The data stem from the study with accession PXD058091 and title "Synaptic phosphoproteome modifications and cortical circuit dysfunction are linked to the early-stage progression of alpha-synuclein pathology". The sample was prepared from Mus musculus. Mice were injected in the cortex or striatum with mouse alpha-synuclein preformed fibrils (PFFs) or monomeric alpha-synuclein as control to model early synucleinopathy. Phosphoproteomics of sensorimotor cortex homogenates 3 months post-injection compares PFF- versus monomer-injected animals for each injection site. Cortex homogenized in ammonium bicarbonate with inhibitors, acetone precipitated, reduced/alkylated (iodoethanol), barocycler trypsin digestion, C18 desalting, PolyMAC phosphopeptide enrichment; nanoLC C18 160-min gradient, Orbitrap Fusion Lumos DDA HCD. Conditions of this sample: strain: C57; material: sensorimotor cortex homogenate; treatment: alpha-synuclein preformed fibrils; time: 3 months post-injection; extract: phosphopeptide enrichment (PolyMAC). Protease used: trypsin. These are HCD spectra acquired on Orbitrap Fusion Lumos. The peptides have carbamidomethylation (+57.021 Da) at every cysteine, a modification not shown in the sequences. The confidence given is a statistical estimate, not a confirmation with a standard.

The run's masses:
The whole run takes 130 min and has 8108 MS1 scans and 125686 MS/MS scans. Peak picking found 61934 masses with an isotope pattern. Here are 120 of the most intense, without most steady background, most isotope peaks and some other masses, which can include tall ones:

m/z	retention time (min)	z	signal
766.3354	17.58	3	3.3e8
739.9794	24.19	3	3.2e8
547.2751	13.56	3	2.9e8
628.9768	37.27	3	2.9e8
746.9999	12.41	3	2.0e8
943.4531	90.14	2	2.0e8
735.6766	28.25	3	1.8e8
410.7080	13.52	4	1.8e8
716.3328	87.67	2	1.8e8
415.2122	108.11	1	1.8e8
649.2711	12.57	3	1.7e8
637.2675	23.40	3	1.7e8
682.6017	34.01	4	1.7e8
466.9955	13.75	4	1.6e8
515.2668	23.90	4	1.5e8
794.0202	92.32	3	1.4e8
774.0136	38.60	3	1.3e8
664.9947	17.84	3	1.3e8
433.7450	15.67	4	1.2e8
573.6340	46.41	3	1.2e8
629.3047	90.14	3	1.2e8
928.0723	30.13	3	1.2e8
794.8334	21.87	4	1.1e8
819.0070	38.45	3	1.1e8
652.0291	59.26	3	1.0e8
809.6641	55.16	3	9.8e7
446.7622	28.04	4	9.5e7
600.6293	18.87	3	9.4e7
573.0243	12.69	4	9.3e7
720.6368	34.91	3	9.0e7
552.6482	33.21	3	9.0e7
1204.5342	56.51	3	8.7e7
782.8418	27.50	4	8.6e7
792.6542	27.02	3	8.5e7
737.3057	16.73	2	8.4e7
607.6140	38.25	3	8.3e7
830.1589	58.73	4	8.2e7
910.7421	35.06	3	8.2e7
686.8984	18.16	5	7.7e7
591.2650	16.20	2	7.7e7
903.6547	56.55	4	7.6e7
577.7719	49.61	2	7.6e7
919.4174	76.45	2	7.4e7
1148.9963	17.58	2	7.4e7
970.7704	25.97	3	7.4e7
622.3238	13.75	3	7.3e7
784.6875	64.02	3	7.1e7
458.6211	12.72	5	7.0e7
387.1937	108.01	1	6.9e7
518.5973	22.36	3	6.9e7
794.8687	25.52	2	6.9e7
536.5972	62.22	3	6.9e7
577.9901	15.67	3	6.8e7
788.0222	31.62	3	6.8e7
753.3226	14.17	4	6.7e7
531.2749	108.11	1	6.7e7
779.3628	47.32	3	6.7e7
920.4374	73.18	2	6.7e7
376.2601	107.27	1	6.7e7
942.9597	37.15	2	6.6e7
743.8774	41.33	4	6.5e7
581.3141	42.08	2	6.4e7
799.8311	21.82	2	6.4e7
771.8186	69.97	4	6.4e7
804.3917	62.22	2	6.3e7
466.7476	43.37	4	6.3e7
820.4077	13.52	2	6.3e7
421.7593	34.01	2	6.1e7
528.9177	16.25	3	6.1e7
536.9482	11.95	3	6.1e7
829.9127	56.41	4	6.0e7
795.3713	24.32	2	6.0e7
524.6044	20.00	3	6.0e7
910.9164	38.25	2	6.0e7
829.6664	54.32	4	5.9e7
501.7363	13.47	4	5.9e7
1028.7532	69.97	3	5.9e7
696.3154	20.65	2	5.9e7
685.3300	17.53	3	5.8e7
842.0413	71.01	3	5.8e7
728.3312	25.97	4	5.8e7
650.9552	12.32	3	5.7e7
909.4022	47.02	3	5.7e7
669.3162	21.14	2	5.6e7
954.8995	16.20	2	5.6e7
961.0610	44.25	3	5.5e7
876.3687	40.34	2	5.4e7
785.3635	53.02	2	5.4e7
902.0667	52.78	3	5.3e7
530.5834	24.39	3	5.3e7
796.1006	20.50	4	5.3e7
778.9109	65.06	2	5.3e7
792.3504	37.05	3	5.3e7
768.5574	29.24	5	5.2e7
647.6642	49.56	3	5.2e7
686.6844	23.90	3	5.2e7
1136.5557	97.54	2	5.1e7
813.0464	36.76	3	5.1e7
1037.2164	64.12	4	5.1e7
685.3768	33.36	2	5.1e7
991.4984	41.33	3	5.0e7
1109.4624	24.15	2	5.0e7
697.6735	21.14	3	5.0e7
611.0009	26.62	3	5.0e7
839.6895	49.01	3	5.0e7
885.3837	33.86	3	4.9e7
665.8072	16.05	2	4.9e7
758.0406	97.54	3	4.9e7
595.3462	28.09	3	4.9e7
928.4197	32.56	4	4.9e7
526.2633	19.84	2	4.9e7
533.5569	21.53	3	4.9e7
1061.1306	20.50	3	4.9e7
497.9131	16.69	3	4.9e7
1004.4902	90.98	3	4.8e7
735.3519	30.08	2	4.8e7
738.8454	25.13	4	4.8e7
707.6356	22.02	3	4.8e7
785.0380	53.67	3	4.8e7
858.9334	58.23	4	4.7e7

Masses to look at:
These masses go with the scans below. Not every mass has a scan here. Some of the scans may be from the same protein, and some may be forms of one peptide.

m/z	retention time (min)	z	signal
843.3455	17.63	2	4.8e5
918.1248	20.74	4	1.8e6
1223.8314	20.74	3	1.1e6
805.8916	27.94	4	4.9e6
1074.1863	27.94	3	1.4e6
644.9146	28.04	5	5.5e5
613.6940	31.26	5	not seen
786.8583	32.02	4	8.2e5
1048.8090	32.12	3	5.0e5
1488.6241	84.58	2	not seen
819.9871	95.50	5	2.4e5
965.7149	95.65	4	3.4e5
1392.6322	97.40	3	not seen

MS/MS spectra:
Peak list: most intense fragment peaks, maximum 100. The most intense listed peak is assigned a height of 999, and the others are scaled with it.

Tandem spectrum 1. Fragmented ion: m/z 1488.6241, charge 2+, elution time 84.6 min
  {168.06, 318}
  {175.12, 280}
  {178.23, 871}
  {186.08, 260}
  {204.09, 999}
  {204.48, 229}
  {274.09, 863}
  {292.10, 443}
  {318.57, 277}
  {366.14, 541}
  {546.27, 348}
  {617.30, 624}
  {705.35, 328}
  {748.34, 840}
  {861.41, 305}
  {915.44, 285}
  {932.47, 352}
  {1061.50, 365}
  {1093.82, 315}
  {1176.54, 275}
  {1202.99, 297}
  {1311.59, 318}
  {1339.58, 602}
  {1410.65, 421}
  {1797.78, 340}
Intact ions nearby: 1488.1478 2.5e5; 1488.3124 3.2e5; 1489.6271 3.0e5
Peak annotations: 175.12 = y(1), 546.27 = y(4), 617.30 = y(5), 748.34 = y(6), 861.41 = y(7), 932.47 = y(8), 1061.50 = y(9), 1176.54 = y(10), 1339.58 = y(11), 1410.65 = y(12), 1797.78 = y(15), 915.44 = y(8)-NH3
Proposed sequence: QEPLGSDS[+79.9663]EGVNCLAYDEAIMAQQDR
P(correct): 55%
Also possible: QEPLGS[+79.9663]DSEGVNCLAYDEAIMAQQDR, probability 35%
Protein: Ubiquitin thioesterase OTUB1 (Otub1, Q7TQI3)

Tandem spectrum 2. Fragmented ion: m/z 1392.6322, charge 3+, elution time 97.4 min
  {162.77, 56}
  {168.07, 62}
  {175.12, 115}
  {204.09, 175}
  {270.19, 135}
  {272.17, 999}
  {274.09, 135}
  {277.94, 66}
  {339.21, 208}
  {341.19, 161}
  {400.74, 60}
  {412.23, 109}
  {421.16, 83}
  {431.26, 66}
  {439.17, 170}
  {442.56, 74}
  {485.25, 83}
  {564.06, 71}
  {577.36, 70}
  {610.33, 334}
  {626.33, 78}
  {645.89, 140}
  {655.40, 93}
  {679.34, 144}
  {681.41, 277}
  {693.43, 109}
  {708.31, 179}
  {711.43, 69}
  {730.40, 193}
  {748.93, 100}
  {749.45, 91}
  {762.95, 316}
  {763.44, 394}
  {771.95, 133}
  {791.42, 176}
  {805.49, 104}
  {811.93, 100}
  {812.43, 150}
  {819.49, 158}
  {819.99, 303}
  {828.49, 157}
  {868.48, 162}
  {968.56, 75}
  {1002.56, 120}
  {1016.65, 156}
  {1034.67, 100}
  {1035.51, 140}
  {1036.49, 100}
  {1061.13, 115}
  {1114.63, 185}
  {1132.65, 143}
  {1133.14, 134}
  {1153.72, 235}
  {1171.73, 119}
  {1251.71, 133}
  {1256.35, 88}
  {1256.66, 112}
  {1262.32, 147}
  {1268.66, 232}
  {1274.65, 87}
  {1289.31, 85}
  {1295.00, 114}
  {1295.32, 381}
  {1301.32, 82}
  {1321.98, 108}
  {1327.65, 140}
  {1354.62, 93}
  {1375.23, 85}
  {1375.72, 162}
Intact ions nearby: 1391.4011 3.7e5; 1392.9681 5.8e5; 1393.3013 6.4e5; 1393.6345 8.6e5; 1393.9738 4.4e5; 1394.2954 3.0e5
Peak annotations: 175.12 = y(1), 272.17 = y(2), 439.17 = y(3), 708.31 = y(6), 270.19 = b(2), 791.42 = b(6), 1114.63 = b(9), 1251.71 = b(10), 730.40 = b(12)++, 811.93 = b(13)++, 868.48 = b(14)++, 341.19 = y(3)-H3PO4, 421.16 = y(3)-H2O, 412.23 = y(4)-H3PO4, 610.33 = y(6)-H3PO4, 339.21 = b(3)-H3PO4, 693.43 = b(6)-H3PO4, 1016.65 = b(9)-H3PO4, 1153.72 = b(10)-H3PO4, 577.36 = b(10)-H3PO4++, 645.89 = b(11)-H3PO4++, 681.41 = b(12)-H3PO4++, 762.95 = b(13)-H3PO4++, 819.49 = b(14)-H3PO4++, 485.25 = int. HAYL, 763.44 = b(13)-H3PO4++ isotope, 812.43 = b(13)++ isotope, 819.99 = b(14)-H3PO4++ isotope
Proposed sequence: RLS[+79.9663]LQLPILHHAYLPSIGGVDASCVS[+79.9663]PCVS[+79.9663]PTAS[+79.9663]PR
P(correct): 50%
Also possible: RLS[+79.9663]LQLPILHHAYLPSIGGVDAS[+79.9663]CVSPCVS[+79.9663]PTAS[+79.9663]PR, probability 20%; RLS[+79.9663]LQLPILHHAYLPS[+79.9663]IGGVDASCVSPCVS[+79.9663]PTAS[+79.9663]PR, probability 10%
Protein: Gamma-aminobutyric acid type B receptor subunit 2 (Gabbr2, Q80T41), if the peptide is right

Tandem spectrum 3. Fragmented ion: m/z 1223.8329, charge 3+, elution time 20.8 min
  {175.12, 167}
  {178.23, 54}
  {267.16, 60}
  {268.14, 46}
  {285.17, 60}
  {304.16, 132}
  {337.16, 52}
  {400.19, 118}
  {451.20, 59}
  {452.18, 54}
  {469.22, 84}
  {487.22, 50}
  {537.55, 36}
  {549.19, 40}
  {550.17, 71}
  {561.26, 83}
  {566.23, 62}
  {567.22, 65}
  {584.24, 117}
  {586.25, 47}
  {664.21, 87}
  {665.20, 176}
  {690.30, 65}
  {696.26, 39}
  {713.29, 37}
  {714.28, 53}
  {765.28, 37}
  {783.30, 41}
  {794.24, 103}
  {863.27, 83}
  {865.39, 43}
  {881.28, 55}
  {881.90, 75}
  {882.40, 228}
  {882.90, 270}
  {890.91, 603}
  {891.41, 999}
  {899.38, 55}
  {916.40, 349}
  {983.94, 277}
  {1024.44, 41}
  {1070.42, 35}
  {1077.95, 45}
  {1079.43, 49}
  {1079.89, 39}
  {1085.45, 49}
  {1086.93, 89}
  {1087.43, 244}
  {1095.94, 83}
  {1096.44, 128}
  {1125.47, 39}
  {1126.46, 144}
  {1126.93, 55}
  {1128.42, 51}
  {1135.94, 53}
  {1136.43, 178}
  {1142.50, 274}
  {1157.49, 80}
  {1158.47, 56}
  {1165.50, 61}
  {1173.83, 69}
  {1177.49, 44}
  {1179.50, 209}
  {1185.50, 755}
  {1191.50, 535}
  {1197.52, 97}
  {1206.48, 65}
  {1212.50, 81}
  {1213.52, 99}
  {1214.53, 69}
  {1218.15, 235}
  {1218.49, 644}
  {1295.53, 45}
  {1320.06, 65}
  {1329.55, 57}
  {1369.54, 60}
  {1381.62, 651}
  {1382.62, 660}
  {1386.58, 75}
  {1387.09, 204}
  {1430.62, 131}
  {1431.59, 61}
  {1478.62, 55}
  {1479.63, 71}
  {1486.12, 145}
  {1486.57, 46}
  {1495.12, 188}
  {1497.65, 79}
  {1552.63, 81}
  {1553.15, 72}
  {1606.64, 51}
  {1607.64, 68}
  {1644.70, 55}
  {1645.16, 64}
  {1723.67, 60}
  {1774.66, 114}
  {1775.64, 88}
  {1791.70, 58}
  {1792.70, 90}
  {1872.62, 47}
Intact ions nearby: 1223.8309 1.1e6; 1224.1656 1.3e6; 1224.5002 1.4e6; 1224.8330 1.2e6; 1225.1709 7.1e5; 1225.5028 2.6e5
Peak annotations: 175.12 = y(1), 304.16 = y(2), 561.26 = y(4), 690.30 = y(5), 916.40 = y(7), 1142.50 = y(9), 1213.52 = y(10), 1381.62 = y(12), 890.91 = y(15)++, 983.94 = y(17)++, 1386.58 = y(26)++, 285.17 = b(2), 1774.66 = b(17), 1087.43 = b(20)++, 899.38 = y(7)-NH3, 1125.47 = y(9)-NH3, 1478.62 = y(13)-H2O, 1479.63 = y(13)-NH3, 881.90 = y(15)-H2O++, 882.40 = y(15)-NH3++, 1191.50 = y(22)-H2O++, 1329.55 = y(25)-NH3++, 1486.12 = y(28)-NH3++, 267.16 = b(2)-H2O, 268.14 = b(2)-NH3, 469.22 = b(4)-H3PO4, 550.17 = b(4)-NH3, 584.24 = b(5)-H3PO4, 664.21 = b(5)-H2O, 665.20 = b(5)-NH3, 713.29 = b(6)-H3PO4, 794.24 = b(6)-NH3, 881.28 = b(7)-NH3, 1085.45 = b(10)-H3PO4, 1791.70 = b(18)-H3PO4, 1872.62 = b(18)-NH3, 1095.94 = b(21)-H3PO4++, 1135.94 = b(21)-H2O++, 1136.43 = b(21)-NH3++, 1218.15 = prec-NH3+++, 400.19 = int. DQR, 882.90 = y(15)-NH3++ isotope, 891.41 = y(15)++ isotope, 1096.44 = b(21)-H3PO4++ isotope, 1218.49 = prec-NH3+++ isotope, 1382.62 = y(12) isotope, 1792.70 = b(18)-H3PO4 isotope
Proposed sequence: QRS[+79.9663]DDESPSTSSGSSDADQRDPAAPEPEEQEER
P(correct): 90%
Also possible: QRSDDES[+79.9663]PSTSSGSSDADQRDPAAPEPEEQEER, probability 5%
Protein: Ubiquitin-conjugating enzyme E2 E3 (Ube2e3, P52483)

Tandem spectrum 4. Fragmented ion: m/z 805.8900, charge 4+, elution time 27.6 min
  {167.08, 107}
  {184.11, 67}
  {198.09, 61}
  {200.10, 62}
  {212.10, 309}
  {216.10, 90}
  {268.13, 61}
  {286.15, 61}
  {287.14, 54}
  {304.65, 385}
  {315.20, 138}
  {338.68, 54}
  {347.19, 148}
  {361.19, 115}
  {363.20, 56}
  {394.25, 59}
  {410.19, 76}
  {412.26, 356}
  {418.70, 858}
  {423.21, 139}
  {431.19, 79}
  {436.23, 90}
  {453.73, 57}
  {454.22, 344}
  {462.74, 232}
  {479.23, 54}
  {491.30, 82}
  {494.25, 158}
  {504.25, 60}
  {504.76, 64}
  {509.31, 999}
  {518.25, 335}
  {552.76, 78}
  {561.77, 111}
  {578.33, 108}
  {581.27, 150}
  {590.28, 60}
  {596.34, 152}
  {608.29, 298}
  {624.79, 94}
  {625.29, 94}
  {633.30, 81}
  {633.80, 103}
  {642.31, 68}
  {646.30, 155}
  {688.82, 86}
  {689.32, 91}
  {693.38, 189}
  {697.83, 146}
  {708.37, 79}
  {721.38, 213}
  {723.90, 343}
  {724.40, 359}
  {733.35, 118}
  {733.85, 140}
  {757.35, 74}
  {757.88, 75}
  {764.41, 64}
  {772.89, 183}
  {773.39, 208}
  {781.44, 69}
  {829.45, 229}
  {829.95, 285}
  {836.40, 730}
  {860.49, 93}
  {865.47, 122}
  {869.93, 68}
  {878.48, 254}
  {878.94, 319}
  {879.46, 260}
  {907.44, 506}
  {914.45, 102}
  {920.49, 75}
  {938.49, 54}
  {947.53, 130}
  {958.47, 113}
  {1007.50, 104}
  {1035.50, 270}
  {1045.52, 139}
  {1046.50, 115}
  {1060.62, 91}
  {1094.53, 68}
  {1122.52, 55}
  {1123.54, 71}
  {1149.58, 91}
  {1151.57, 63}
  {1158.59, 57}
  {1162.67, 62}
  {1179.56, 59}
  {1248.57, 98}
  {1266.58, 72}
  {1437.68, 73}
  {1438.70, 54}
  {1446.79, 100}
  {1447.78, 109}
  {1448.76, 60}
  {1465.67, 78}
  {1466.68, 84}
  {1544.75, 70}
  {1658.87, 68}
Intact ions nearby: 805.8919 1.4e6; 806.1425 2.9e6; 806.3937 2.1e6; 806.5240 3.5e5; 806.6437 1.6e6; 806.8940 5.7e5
Peak annotations: 315.20 = y(3), 412.26 = y(4), 509.31 = y(5), 958.47 = y(9), 1045.52 = y(10), 1158.59 = y(11), 772.89 = y(15)++, 286.15 = b(2), 423.21 = b(3), 494.25 = b(4), 608.29 = b(5), 304.65 = b(5)++, 721.38 = b(6), 361.19 = b(6)++, 836.40 = b(7), 418.70 = b(7)++, 907.44 = b(8), 454.22 = b(8)++, 1035.50 = b(9), 518.25 = b(9)++, 1122.52 = b(10), 561.77 = b(10)++, 1179.56 = b(11), 590.28 = b(11)++, 1266.58 = b(12), 633.80 = b(12)++, 697.83 = b(13)++, 1465.67 = b(14), 733.35 = b(14)++, 394.25 = y(4)-H2O, 578.33 = y(6)-H3PO4, 947.53 = y(10)-H3PO4, 1060.62 = y(11)-H3PO4, 1446.79 = y(15)-H3PO4, 723.90 = y(15)-H3PO4++, 829.45 = y(17)-H3PO4++, 869.93 = y(17)-NH3++, 410.19 = b(7)-NH3++, 552.76 = b(10)-H2O++, 581.27 = b(11)-H2O++, 1248.57 = b(12)-H2O, 624.79 = b(12)-H2O++, 625.29 = b(12)-NH3++, 688.82 = b(13)-H2O++, 1123.54 = b(22)-NH3++, 693.38 = a(6), 1007.50 = a(9), 1437.68 = a(14), 184.11 = int. PN-CO, 198.09 = int. QS-H2O, 200.10 = int. AQ, 212.10 = int. PN, 216.10 = int. QS, 287.14 = int. AQS, 363.20 = int. PPPA, 436.23 = int. HANI, 689.32 = b(13)-H2O++ isotope, 724.40 = y(15)-H3PO4++ isotope, 733.85 = b(14)++ isotope, 773.39 = y(15)++ isotope, 829.95 = y(17)-H3PO4++ isotope, 1447.78 = y(15)-H3PO4 isotope, 1466.68 = b(14) isotope
Proposed sequence: REHANIDAQSGSQAPNPSTTISPGKS[+79.9663]PPPAK
P(correct): 85%
Also possible: REHANIDAQSGSQAPNPSTTIS[+79.9663]PGKSPPPAK, probability 15%
Protein: NAD-dependent protein deacetylase sirtuin-2 (Sirt2, Q8VDQ8)

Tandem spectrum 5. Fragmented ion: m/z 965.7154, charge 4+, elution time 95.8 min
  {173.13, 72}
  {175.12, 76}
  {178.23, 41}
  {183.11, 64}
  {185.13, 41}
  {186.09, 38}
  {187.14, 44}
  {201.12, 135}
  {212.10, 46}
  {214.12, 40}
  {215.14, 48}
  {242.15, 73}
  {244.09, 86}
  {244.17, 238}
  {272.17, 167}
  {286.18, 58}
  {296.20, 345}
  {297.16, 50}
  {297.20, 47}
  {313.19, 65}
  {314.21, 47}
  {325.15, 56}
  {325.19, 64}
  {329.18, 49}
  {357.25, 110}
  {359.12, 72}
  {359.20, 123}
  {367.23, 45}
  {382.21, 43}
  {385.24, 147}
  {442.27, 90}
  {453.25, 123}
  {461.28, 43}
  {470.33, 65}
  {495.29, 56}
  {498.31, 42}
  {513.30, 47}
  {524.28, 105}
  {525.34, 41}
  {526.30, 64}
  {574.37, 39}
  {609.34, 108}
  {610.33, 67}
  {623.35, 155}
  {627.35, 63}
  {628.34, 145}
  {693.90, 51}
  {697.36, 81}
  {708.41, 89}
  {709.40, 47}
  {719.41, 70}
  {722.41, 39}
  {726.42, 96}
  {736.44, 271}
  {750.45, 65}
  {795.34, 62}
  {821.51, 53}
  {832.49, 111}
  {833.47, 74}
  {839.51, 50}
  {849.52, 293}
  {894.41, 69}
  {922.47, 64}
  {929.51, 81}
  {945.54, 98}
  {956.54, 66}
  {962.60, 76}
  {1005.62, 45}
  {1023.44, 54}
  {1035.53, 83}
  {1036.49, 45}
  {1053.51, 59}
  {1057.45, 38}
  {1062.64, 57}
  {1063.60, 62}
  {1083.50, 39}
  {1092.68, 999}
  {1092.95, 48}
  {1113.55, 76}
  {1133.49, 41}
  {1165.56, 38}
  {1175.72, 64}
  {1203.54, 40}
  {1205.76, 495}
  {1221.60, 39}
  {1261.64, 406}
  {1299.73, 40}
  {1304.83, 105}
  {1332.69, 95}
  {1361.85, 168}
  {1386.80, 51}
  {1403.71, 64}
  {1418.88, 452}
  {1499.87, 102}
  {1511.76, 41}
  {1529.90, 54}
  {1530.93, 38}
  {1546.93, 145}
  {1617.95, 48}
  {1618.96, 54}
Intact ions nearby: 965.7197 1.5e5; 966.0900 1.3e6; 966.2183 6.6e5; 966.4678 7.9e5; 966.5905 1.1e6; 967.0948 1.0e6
Peak annotations: 175.12 = y(1), 272.17 = y(2), 359.20 = y(3), 628.34 = y(6), 795.34 = y(7), 894.41 = y(8), 201.12 = b(2), 314.21 = b(3), 442.27 = b(4), 1386.80 = b(12), 693.90 = b(12)++, 1499.87 = b(13), 750.45 = b(13)++, 1403.71 = b(26)++, 610.33 = y(6)-H2O, 697.36 = y(7)-H3PO4, 1053.51 = y(10)-H3PO4, 1133.49 = y(10)-H2O, 183.11 = b(2)-H2O, 296.20 = b(3)-H2O, 833.47 = b(15)-H2O++, 173.13 = a(2), 214.12 = int. GGV, 329.18 = int. SLQ
Proposed sequence: LSLQLPILHHAYLPSIGGVDASCVS[+79.9663]PCVS[+79.9663]PTASPR
P(correct): 75%
Also possible: LSLQLPILHHAYLPS[+79.9663]IGGVDASCVSPCVS[+79.9663]PTASPR, probability 5%; LSLQLPILHHAYLPSIGGVDAS[+79.9663]CVSPCVS[+79.9663]PTASPR, probability 5%
Protein: Gamma-aminobutyric acid type B receptor subunit 2 (Gabbr2, Q80T41)

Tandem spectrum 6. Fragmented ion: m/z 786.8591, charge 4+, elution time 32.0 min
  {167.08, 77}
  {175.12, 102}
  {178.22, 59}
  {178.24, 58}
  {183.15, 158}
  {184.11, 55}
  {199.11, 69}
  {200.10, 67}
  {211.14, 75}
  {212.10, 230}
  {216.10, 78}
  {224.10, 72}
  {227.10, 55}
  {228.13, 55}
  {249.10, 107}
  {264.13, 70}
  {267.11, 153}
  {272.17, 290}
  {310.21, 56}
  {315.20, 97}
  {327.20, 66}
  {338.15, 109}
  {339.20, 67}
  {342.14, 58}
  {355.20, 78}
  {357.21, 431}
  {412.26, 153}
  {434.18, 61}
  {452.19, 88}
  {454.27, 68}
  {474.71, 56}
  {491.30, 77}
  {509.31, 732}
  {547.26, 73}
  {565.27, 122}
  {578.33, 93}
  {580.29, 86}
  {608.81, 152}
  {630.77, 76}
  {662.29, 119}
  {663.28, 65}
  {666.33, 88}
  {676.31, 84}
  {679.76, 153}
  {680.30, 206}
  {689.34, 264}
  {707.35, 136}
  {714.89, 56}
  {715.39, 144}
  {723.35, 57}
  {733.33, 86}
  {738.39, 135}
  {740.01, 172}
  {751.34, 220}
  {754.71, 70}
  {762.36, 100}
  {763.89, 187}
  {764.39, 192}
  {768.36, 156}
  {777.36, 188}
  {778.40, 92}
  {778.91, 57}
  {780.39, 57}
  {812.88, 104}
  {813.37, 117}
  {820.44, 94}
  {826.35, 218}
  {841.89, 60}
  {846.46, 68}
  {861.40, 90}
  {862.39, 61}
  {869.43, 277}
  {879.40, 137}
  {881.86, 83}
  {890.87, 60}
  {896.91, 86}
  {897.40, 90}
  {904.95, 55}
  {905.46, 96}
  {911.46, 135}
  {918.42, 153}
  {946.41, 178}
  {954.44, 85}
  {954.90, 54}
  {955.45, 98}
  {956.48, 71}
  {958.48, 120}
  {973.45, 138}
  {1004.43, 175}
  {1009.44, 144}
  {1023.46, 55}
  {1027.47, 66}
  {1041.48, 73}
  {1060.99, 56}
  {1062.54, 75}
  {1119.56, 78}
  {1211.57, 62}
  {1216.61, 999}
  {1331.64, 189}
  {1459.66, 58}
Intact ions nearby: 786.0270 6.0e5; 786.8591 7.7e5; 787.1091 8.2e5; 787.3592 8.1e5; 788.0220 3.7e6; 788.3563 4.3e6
Compared with scan 4, the neutral mass is about 76.12 Da lighter. Recurring here: scan 4's y(3), y(4), y(5) and y(9).
Peak annotations: 315.20 = y(3), 412.26 = y(4), 509.31 = y(5), 676.31 = y(6), 958.48 = y(9), 812.88 = y(15)++, 918.42 = y(17)++, 267.11 = b(2), 338.15 = b(3), 452.19 = b(4), 565.27 = b(5), 680.30 = b(6), 751.34 = b(7), 879.40 = b(8), 1023.46 = b(10), 578.33 = y(6)-H3PO4, 763.89 = y(15)-H3PO4++, 869.43 = y(17)-H3PO4++, 904.95 = y(18)-H3PO4++, 249.10 = b(2)-H2O, 434.18 = b(4)-H2O, 547.26 = b(5)-H2O, 662.29 = b(6)-H2O, 733.33 = b(7)-H2O, 474.71 = b(9)-H2O++, 762.36 = prec-H3PO4++++, 764.39 = y(15)-H3PO4++ isotope, 813.37 = y(15)++ isotope, 905.46 = y(18)-H3PO4++ isotope
Proposed sequence: EHANIDAQSGSQAPNPSTTIS[+79.9663]PGKS[+79.9663]PPPAK
P(correct): 80%
Also possible: EHANIDAQSGSQAPNPSTT[+79.9663]ISPGKS[+79.9663]PPPAK, probability 10%; EHANIDAQSGSQAPNPS[+79.9663]TTISPGKS[+79.9663]PPPAK, probability 5%
Protein: NAD-dependent protein deacetylase sirtuin-2 (Sirt2, Q8VDQ8)

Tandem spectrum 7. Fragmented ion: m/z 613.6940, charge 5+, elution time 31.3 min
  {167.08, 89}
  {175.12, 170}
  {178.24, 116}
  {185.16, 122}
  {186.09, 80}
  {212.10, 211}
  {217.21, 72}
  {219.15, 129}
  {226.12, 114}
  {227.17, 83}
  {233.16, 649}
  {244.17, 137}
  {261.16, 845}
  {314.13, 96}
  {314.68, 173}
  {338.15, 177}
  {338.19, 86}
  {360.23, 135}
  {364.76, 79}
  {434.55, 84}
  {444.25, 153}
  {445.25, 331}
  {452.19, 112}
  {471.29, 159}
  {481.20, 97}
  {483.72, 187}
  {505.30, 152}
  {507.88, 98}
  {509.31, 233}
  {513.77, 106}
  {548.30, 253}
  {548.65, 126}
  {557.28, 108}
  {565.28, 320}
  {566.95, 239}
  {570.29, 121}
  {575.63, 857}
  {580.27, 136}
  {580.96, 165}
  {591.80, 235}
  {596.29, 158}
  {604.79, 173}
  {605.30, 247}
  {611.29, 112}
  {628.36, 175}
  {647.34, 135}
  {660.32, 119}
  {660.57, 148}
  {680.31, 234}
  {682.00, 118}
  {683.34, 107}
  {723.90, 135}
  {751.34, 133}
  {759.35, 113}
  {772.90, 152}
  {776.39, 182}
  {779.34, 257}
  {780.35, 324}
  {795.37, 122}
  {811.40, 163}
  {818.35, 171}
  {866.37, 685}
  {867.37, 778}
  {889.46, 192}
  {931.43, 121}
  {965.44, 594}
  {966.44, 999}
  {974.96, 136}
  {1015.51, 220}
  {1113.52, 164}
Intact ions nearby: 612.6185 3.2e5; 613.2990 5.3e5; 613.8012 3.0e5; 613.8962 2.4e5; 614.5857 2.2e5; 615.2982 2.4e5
Peak annotations: 509.31 = y(5), 261.16 = y(8)+++, 772.90 = y(15)++, 338.15 = b(3), 452.19 = b(4), 565.28 = b(5), 680.31 = b(6), 751.34 = b(7), 966.44 = b(9), 483.72 = b(9)++, 723.90 = y(15)-H3PO4++
Proposed sequence: EHANIDAQSGSQAPNPSTTIS[+79.9663]PGKSPPPAK
P(correct): 35%
Also possible: EHANIDAQSGSQAPNPS[+79.9663]TTISPGKSPPPAK, probability 20%; EHANIDAQSGSQAPNPSTT[+79.9663]ISPGKSPPPAK, probability 15%; EHANIDAQSGSQAPNPST[+79.9663]TISPGKSPPPAK, probability 15%
Protein: NAD-dependent protein deacetylase sirtuin-2 (Sirt2, Q8VDQ8), if the peptide is right
Likely also present: LFVSGACDASAK, charge 2, m/z 613.30; its peaks: 360.23 = b(3), 779.34 = y(8), 866.37 = y(9), 965.44 = y(10)

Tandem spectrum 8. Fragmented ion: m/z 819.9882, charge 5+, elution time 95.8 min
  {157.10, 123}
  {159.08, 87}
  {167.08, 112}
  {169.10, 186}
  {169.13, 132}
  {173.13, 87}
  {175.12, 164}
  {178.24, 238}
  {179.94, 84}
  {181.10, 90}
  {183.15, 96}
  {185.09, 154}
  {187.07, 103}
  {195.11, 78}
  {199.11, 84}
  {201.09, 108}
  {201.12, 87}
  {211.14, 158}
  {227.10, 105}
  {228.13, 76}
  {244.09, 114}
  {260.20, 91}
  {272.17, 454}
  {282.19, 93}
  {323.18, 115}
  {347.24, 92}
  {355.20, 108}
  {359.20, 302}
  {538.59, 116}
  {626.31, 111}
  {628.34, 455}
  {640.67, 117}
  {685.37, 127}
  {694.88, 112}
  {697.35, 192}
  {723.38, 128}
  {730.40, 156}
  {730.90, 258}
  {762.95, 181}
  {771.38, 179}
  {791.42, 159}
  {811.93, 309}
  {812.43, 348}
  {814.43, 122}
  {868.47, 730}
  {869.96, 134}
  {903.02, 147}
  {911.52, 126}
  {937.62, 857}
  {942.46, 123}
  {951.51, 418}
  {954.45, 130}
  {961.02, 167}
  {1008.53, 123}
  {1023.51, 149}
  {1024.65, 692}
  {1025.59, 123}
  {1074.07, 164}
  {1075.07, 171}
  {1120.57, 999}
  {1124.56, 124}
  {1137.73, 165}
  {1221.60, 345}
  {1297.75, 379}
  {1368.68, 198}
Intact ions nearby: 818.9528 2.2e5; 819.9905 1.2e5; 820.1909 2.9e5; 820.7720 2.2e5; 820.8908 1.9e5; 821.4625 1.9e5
Peak annotations: 175.12 = y(1), 272.17 = y(2), 359.20 = y(3), 628.34 = y(6), 791.42 = b(6), 694.88 = b(11)++, 730.40 = b(12)++, 811.93 = b(13)++, 868.47 = b(14)++, 640.67 = b(16)+++, 1074.07 = b(19)++, 697.35 = y(7)-H3PO4, 762.95 = b(13)-H3PO4++, 911.52 = b(16)-H3PO4++, 951.51 = b(16)-H2O++, 1008.53 = b(17)-NH3++, 355.20 = int. PSIG, 730.90 = b(12)++ isotope, 812.43 = b(13)++ isotope
Proposed sequence: RLS[+79.9663]LQLPILHHAYLPSIGGVDASCVS[+79.9663]PCVS[+79.9663]PTASPR
P(correct): 60%
Also possible: RLS[+79.9663]LQLPILHHAYLPSIGGVDAS[+79.9663]CVSPCVS[+79.9663]PTASPR, probability 10%; RLS[+79.9663]LQLPILHHAYLPSIGGVDAS[+79.9663]CVS[+79.9663]PCVSPTASPR, probability 10%
Protein: Gamma-aminobutyric acid type B receptor subunit 2 (Gabbr2, Q80T41), if the peptide is right

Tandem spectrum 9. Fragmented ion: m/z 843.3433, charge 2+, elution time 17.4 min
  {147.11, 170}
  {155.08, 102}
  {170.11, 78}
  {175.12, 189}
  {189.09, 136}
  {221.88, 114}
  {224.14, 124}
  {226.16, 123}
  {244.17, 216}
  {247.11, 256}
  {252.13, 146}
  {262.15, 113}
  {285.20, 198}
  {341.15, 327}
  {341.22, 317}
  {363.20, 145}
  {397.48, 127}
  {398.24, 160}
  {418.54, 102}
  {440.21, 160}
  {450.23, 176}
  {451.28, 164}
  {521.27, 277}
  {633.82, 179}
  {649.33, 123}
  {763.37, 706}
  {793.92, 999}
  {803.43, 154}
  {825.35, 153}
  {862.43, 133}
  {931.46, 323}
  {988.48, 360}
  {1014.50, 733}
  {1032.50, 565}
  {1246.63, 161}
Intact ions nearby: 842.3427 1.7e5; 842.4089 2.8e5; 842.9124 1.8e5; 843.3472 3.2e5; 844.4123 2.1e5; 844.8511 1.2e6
Peak annotations: 175.12 = y(1), 262.15 = y(2), 363.20 = y(3), 450.23 = y(4), 521.27 = y(5), 649.33 = y(6), 763.37 = y(7), 862.43 = y(8), 189.09 = b(2), 931.46 = y(9)-H3PO4, 1032.50 = y(10)-H3PO4, 825.35 = b(8)-H3PO4
Proposed sequence: TSTS[+79.9663]VTS[+79.9663]VNQASTSR
P(correct): 45%
Also possible: TST[+79.9663]SVTS[+79.9663]VNQASTSR, probability 40%; TS[+79.9663]TSVTS[+79.9663]VNQASTSR, probability 5%
Protein: Gamma-aminobutyric acid type B receptor subunit 2 (Gabbr2, Q80T41)

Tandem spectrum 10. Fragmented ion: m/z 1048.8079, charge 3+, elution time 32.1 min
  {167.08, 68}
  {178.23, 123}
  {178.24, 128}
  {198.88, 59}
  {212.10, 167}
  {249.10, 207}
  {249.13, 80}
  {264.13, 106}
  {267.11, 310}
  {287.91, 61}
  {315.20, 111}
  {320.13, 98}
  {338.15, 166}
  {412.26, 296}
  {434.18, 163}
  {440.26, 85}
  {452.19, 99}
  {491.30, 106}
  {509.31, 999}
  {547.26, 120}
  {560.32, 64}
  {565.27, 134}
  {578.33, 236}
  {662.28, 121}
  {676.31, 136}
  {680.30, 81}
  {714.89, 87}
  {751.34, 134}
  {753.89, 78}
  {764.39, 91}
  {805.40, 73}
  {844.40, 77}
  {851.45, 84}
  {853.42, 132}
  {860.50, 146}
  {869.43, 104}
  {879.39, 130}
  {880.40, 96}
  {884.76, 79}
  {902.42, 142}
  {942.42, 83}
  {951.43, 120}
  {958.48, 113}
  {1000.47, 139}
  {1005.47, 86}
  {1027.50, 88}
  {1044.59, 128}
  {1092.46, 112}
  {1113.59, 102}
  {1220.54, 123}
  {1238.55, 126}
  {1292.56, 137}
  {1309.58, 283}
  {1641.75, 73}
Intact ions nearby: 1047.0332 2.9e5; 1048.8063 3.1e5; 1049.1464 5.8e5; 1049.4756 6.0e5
Against scan 4, this peptide measures about 76.13 Da lighter. The peaks in common include that scan's y(3), y(4), y(5) and y(9).
Peak annotations: 315.20 = y(3), 412.26 = y(4), 509.31 = y(5), 676.31 = y(6), 958.48 = y(9), 267.11 = b(2), 338.15 = b(3), 452.19 = b(4), 565.27 = b(5), 680.30 = b(6), 751.34 = b(7), 879.39 = b(8), 1238.55 = b(12), 1309.58 = b(13), 578.33 = y(6)-H3PO4, 844.40 = y(8)-NH3, 860.50 = y(9)-H3PO4, 1027.50 = y(10)-H3PO4, 869.43 = y(17)-H3PO4++, 249.10 = b(2)-H2O, 320.13 = b(3)-H2O, 434.18 = b(4)-H2O, 547.26 = b(5)-H2O, 662.28 = b(6)-H2O, 1092.46 = b(11)-H2O, 1220.54 = b(12)-H2O, 1292.56 = b(13)-NH3, 212.10 = int. PN
Proposed sequence: EHANIDAQSGSQAPNPSTTIS[+79.9663]PGKS[+79.9663]PPPAK
P(correct): 70%
Also possible: EHANIDAQSGSQAPNPS[+79.9663]TTISPGKS[+79.9663]PPPAK, probability 15%; EHANIDAQSGSQAPNPSTT[+79.9663]ISPGKS[+79.9663]PPPAK, probability 10%; EHANIDAQSGSQAPNPST[+79.9663]TISPGKS[+79.9663]PPPAK, probability 5%
Protein: NAD-dependent protein deacetylase sirtuin-2 (Sirt2, Q8VDQ8)

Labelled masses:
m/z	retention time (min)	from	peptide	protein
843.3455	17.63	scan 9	TSTS[+79.9663]VTS[+79.9663]VNQASTSR (site uncertain)	Gabbr2
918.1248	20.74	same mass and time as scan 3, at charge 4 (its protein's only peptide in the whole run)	QRS[+79.9663]DDESPSTSSGSSDADQRDPAAPEPEEQEER (site uncertain)	Ube2e3 (rests on one peptide)
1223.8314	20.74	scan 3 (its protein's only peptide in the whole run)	QRS[+79.9663]DDESPSTSSGSSDADQRDPAAPEPEEQEER (site uncertain)	Ube2e3 (rests on one peptide)
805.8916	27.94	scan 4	REHANIDAQSGSQAPNPSTTISPGKS[+79.9663]PPPAK (site uncertain)	Sirt2
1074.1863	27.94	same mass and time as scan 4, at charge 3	REHANIDAQSGSQAPNPSTTISPGKS[+79.9663]PPPAK (site uncertain)	Sirt2
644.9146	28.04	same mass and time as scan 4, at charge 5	REHANIDAQSGSQAPNPSTTISPGKS[+79.9663]PPPAK (site uncertain)	Sirt2
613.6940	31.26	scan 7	EHANIDAQSGSQAPNPSTTIS[+79.9663]PGKSPPPAK (only a guess)	Sirt2, if the peptide is right
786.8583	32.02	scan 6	EHANIDAQSGSQAPNPSTTIS[+79.9663]PGKS[+79.9663]PPPAK (site uncertain)	Sirt2
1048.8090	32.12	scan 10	EHANIDAQSGSQAPNPSTTIS[+79.9663]PGKS[+79.9663]PPPAK (site uncertain)	Sirt2
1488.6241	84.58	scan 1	QEPLGSDS[+79.9663]EGVNCLAYDEAIMAQQDR (site uncertain)	Otub1
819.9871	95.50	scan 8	RLS[+79.9663]LQLPILHHAYLPSIGGVDASCVS[+79.9663]PCVS[+79.9663]PTASPR (uncertain)	Gabbr2, if the peptide is right
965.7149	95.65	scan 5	LSLQLPILHHAYLPSIGGVDASCVS[+79.9663]PCVS[+79.9663]PTASPR (site uncertain)	Gabbr2
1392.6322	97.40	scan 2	RLS[+79.9663]LQLPILHHAYLPSIGGVDASCVS[+79.9663]PCVS[+79.9663]PTAS[+79.9663]PR (uncertain)	Gabbr2, if the peptide is right

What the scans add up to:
- Scans 4, 6 and 10: 2 peptides of NAD-dependent protein deacetylase sirtuin-2 (Sirt2, Q8VDQ8). These scans cover residues 347-377 of its 389 residues. Scan 7 may belong here too.
- Scans 5 and 9: 2 peptides of Gamma-aminobutyric acid type B receptor subunit 2 (Gabbr2, Q80T41). These scans cover residues 772-786 and 891-925 of its 940 residues. Scans 2 and 8 may belong here too.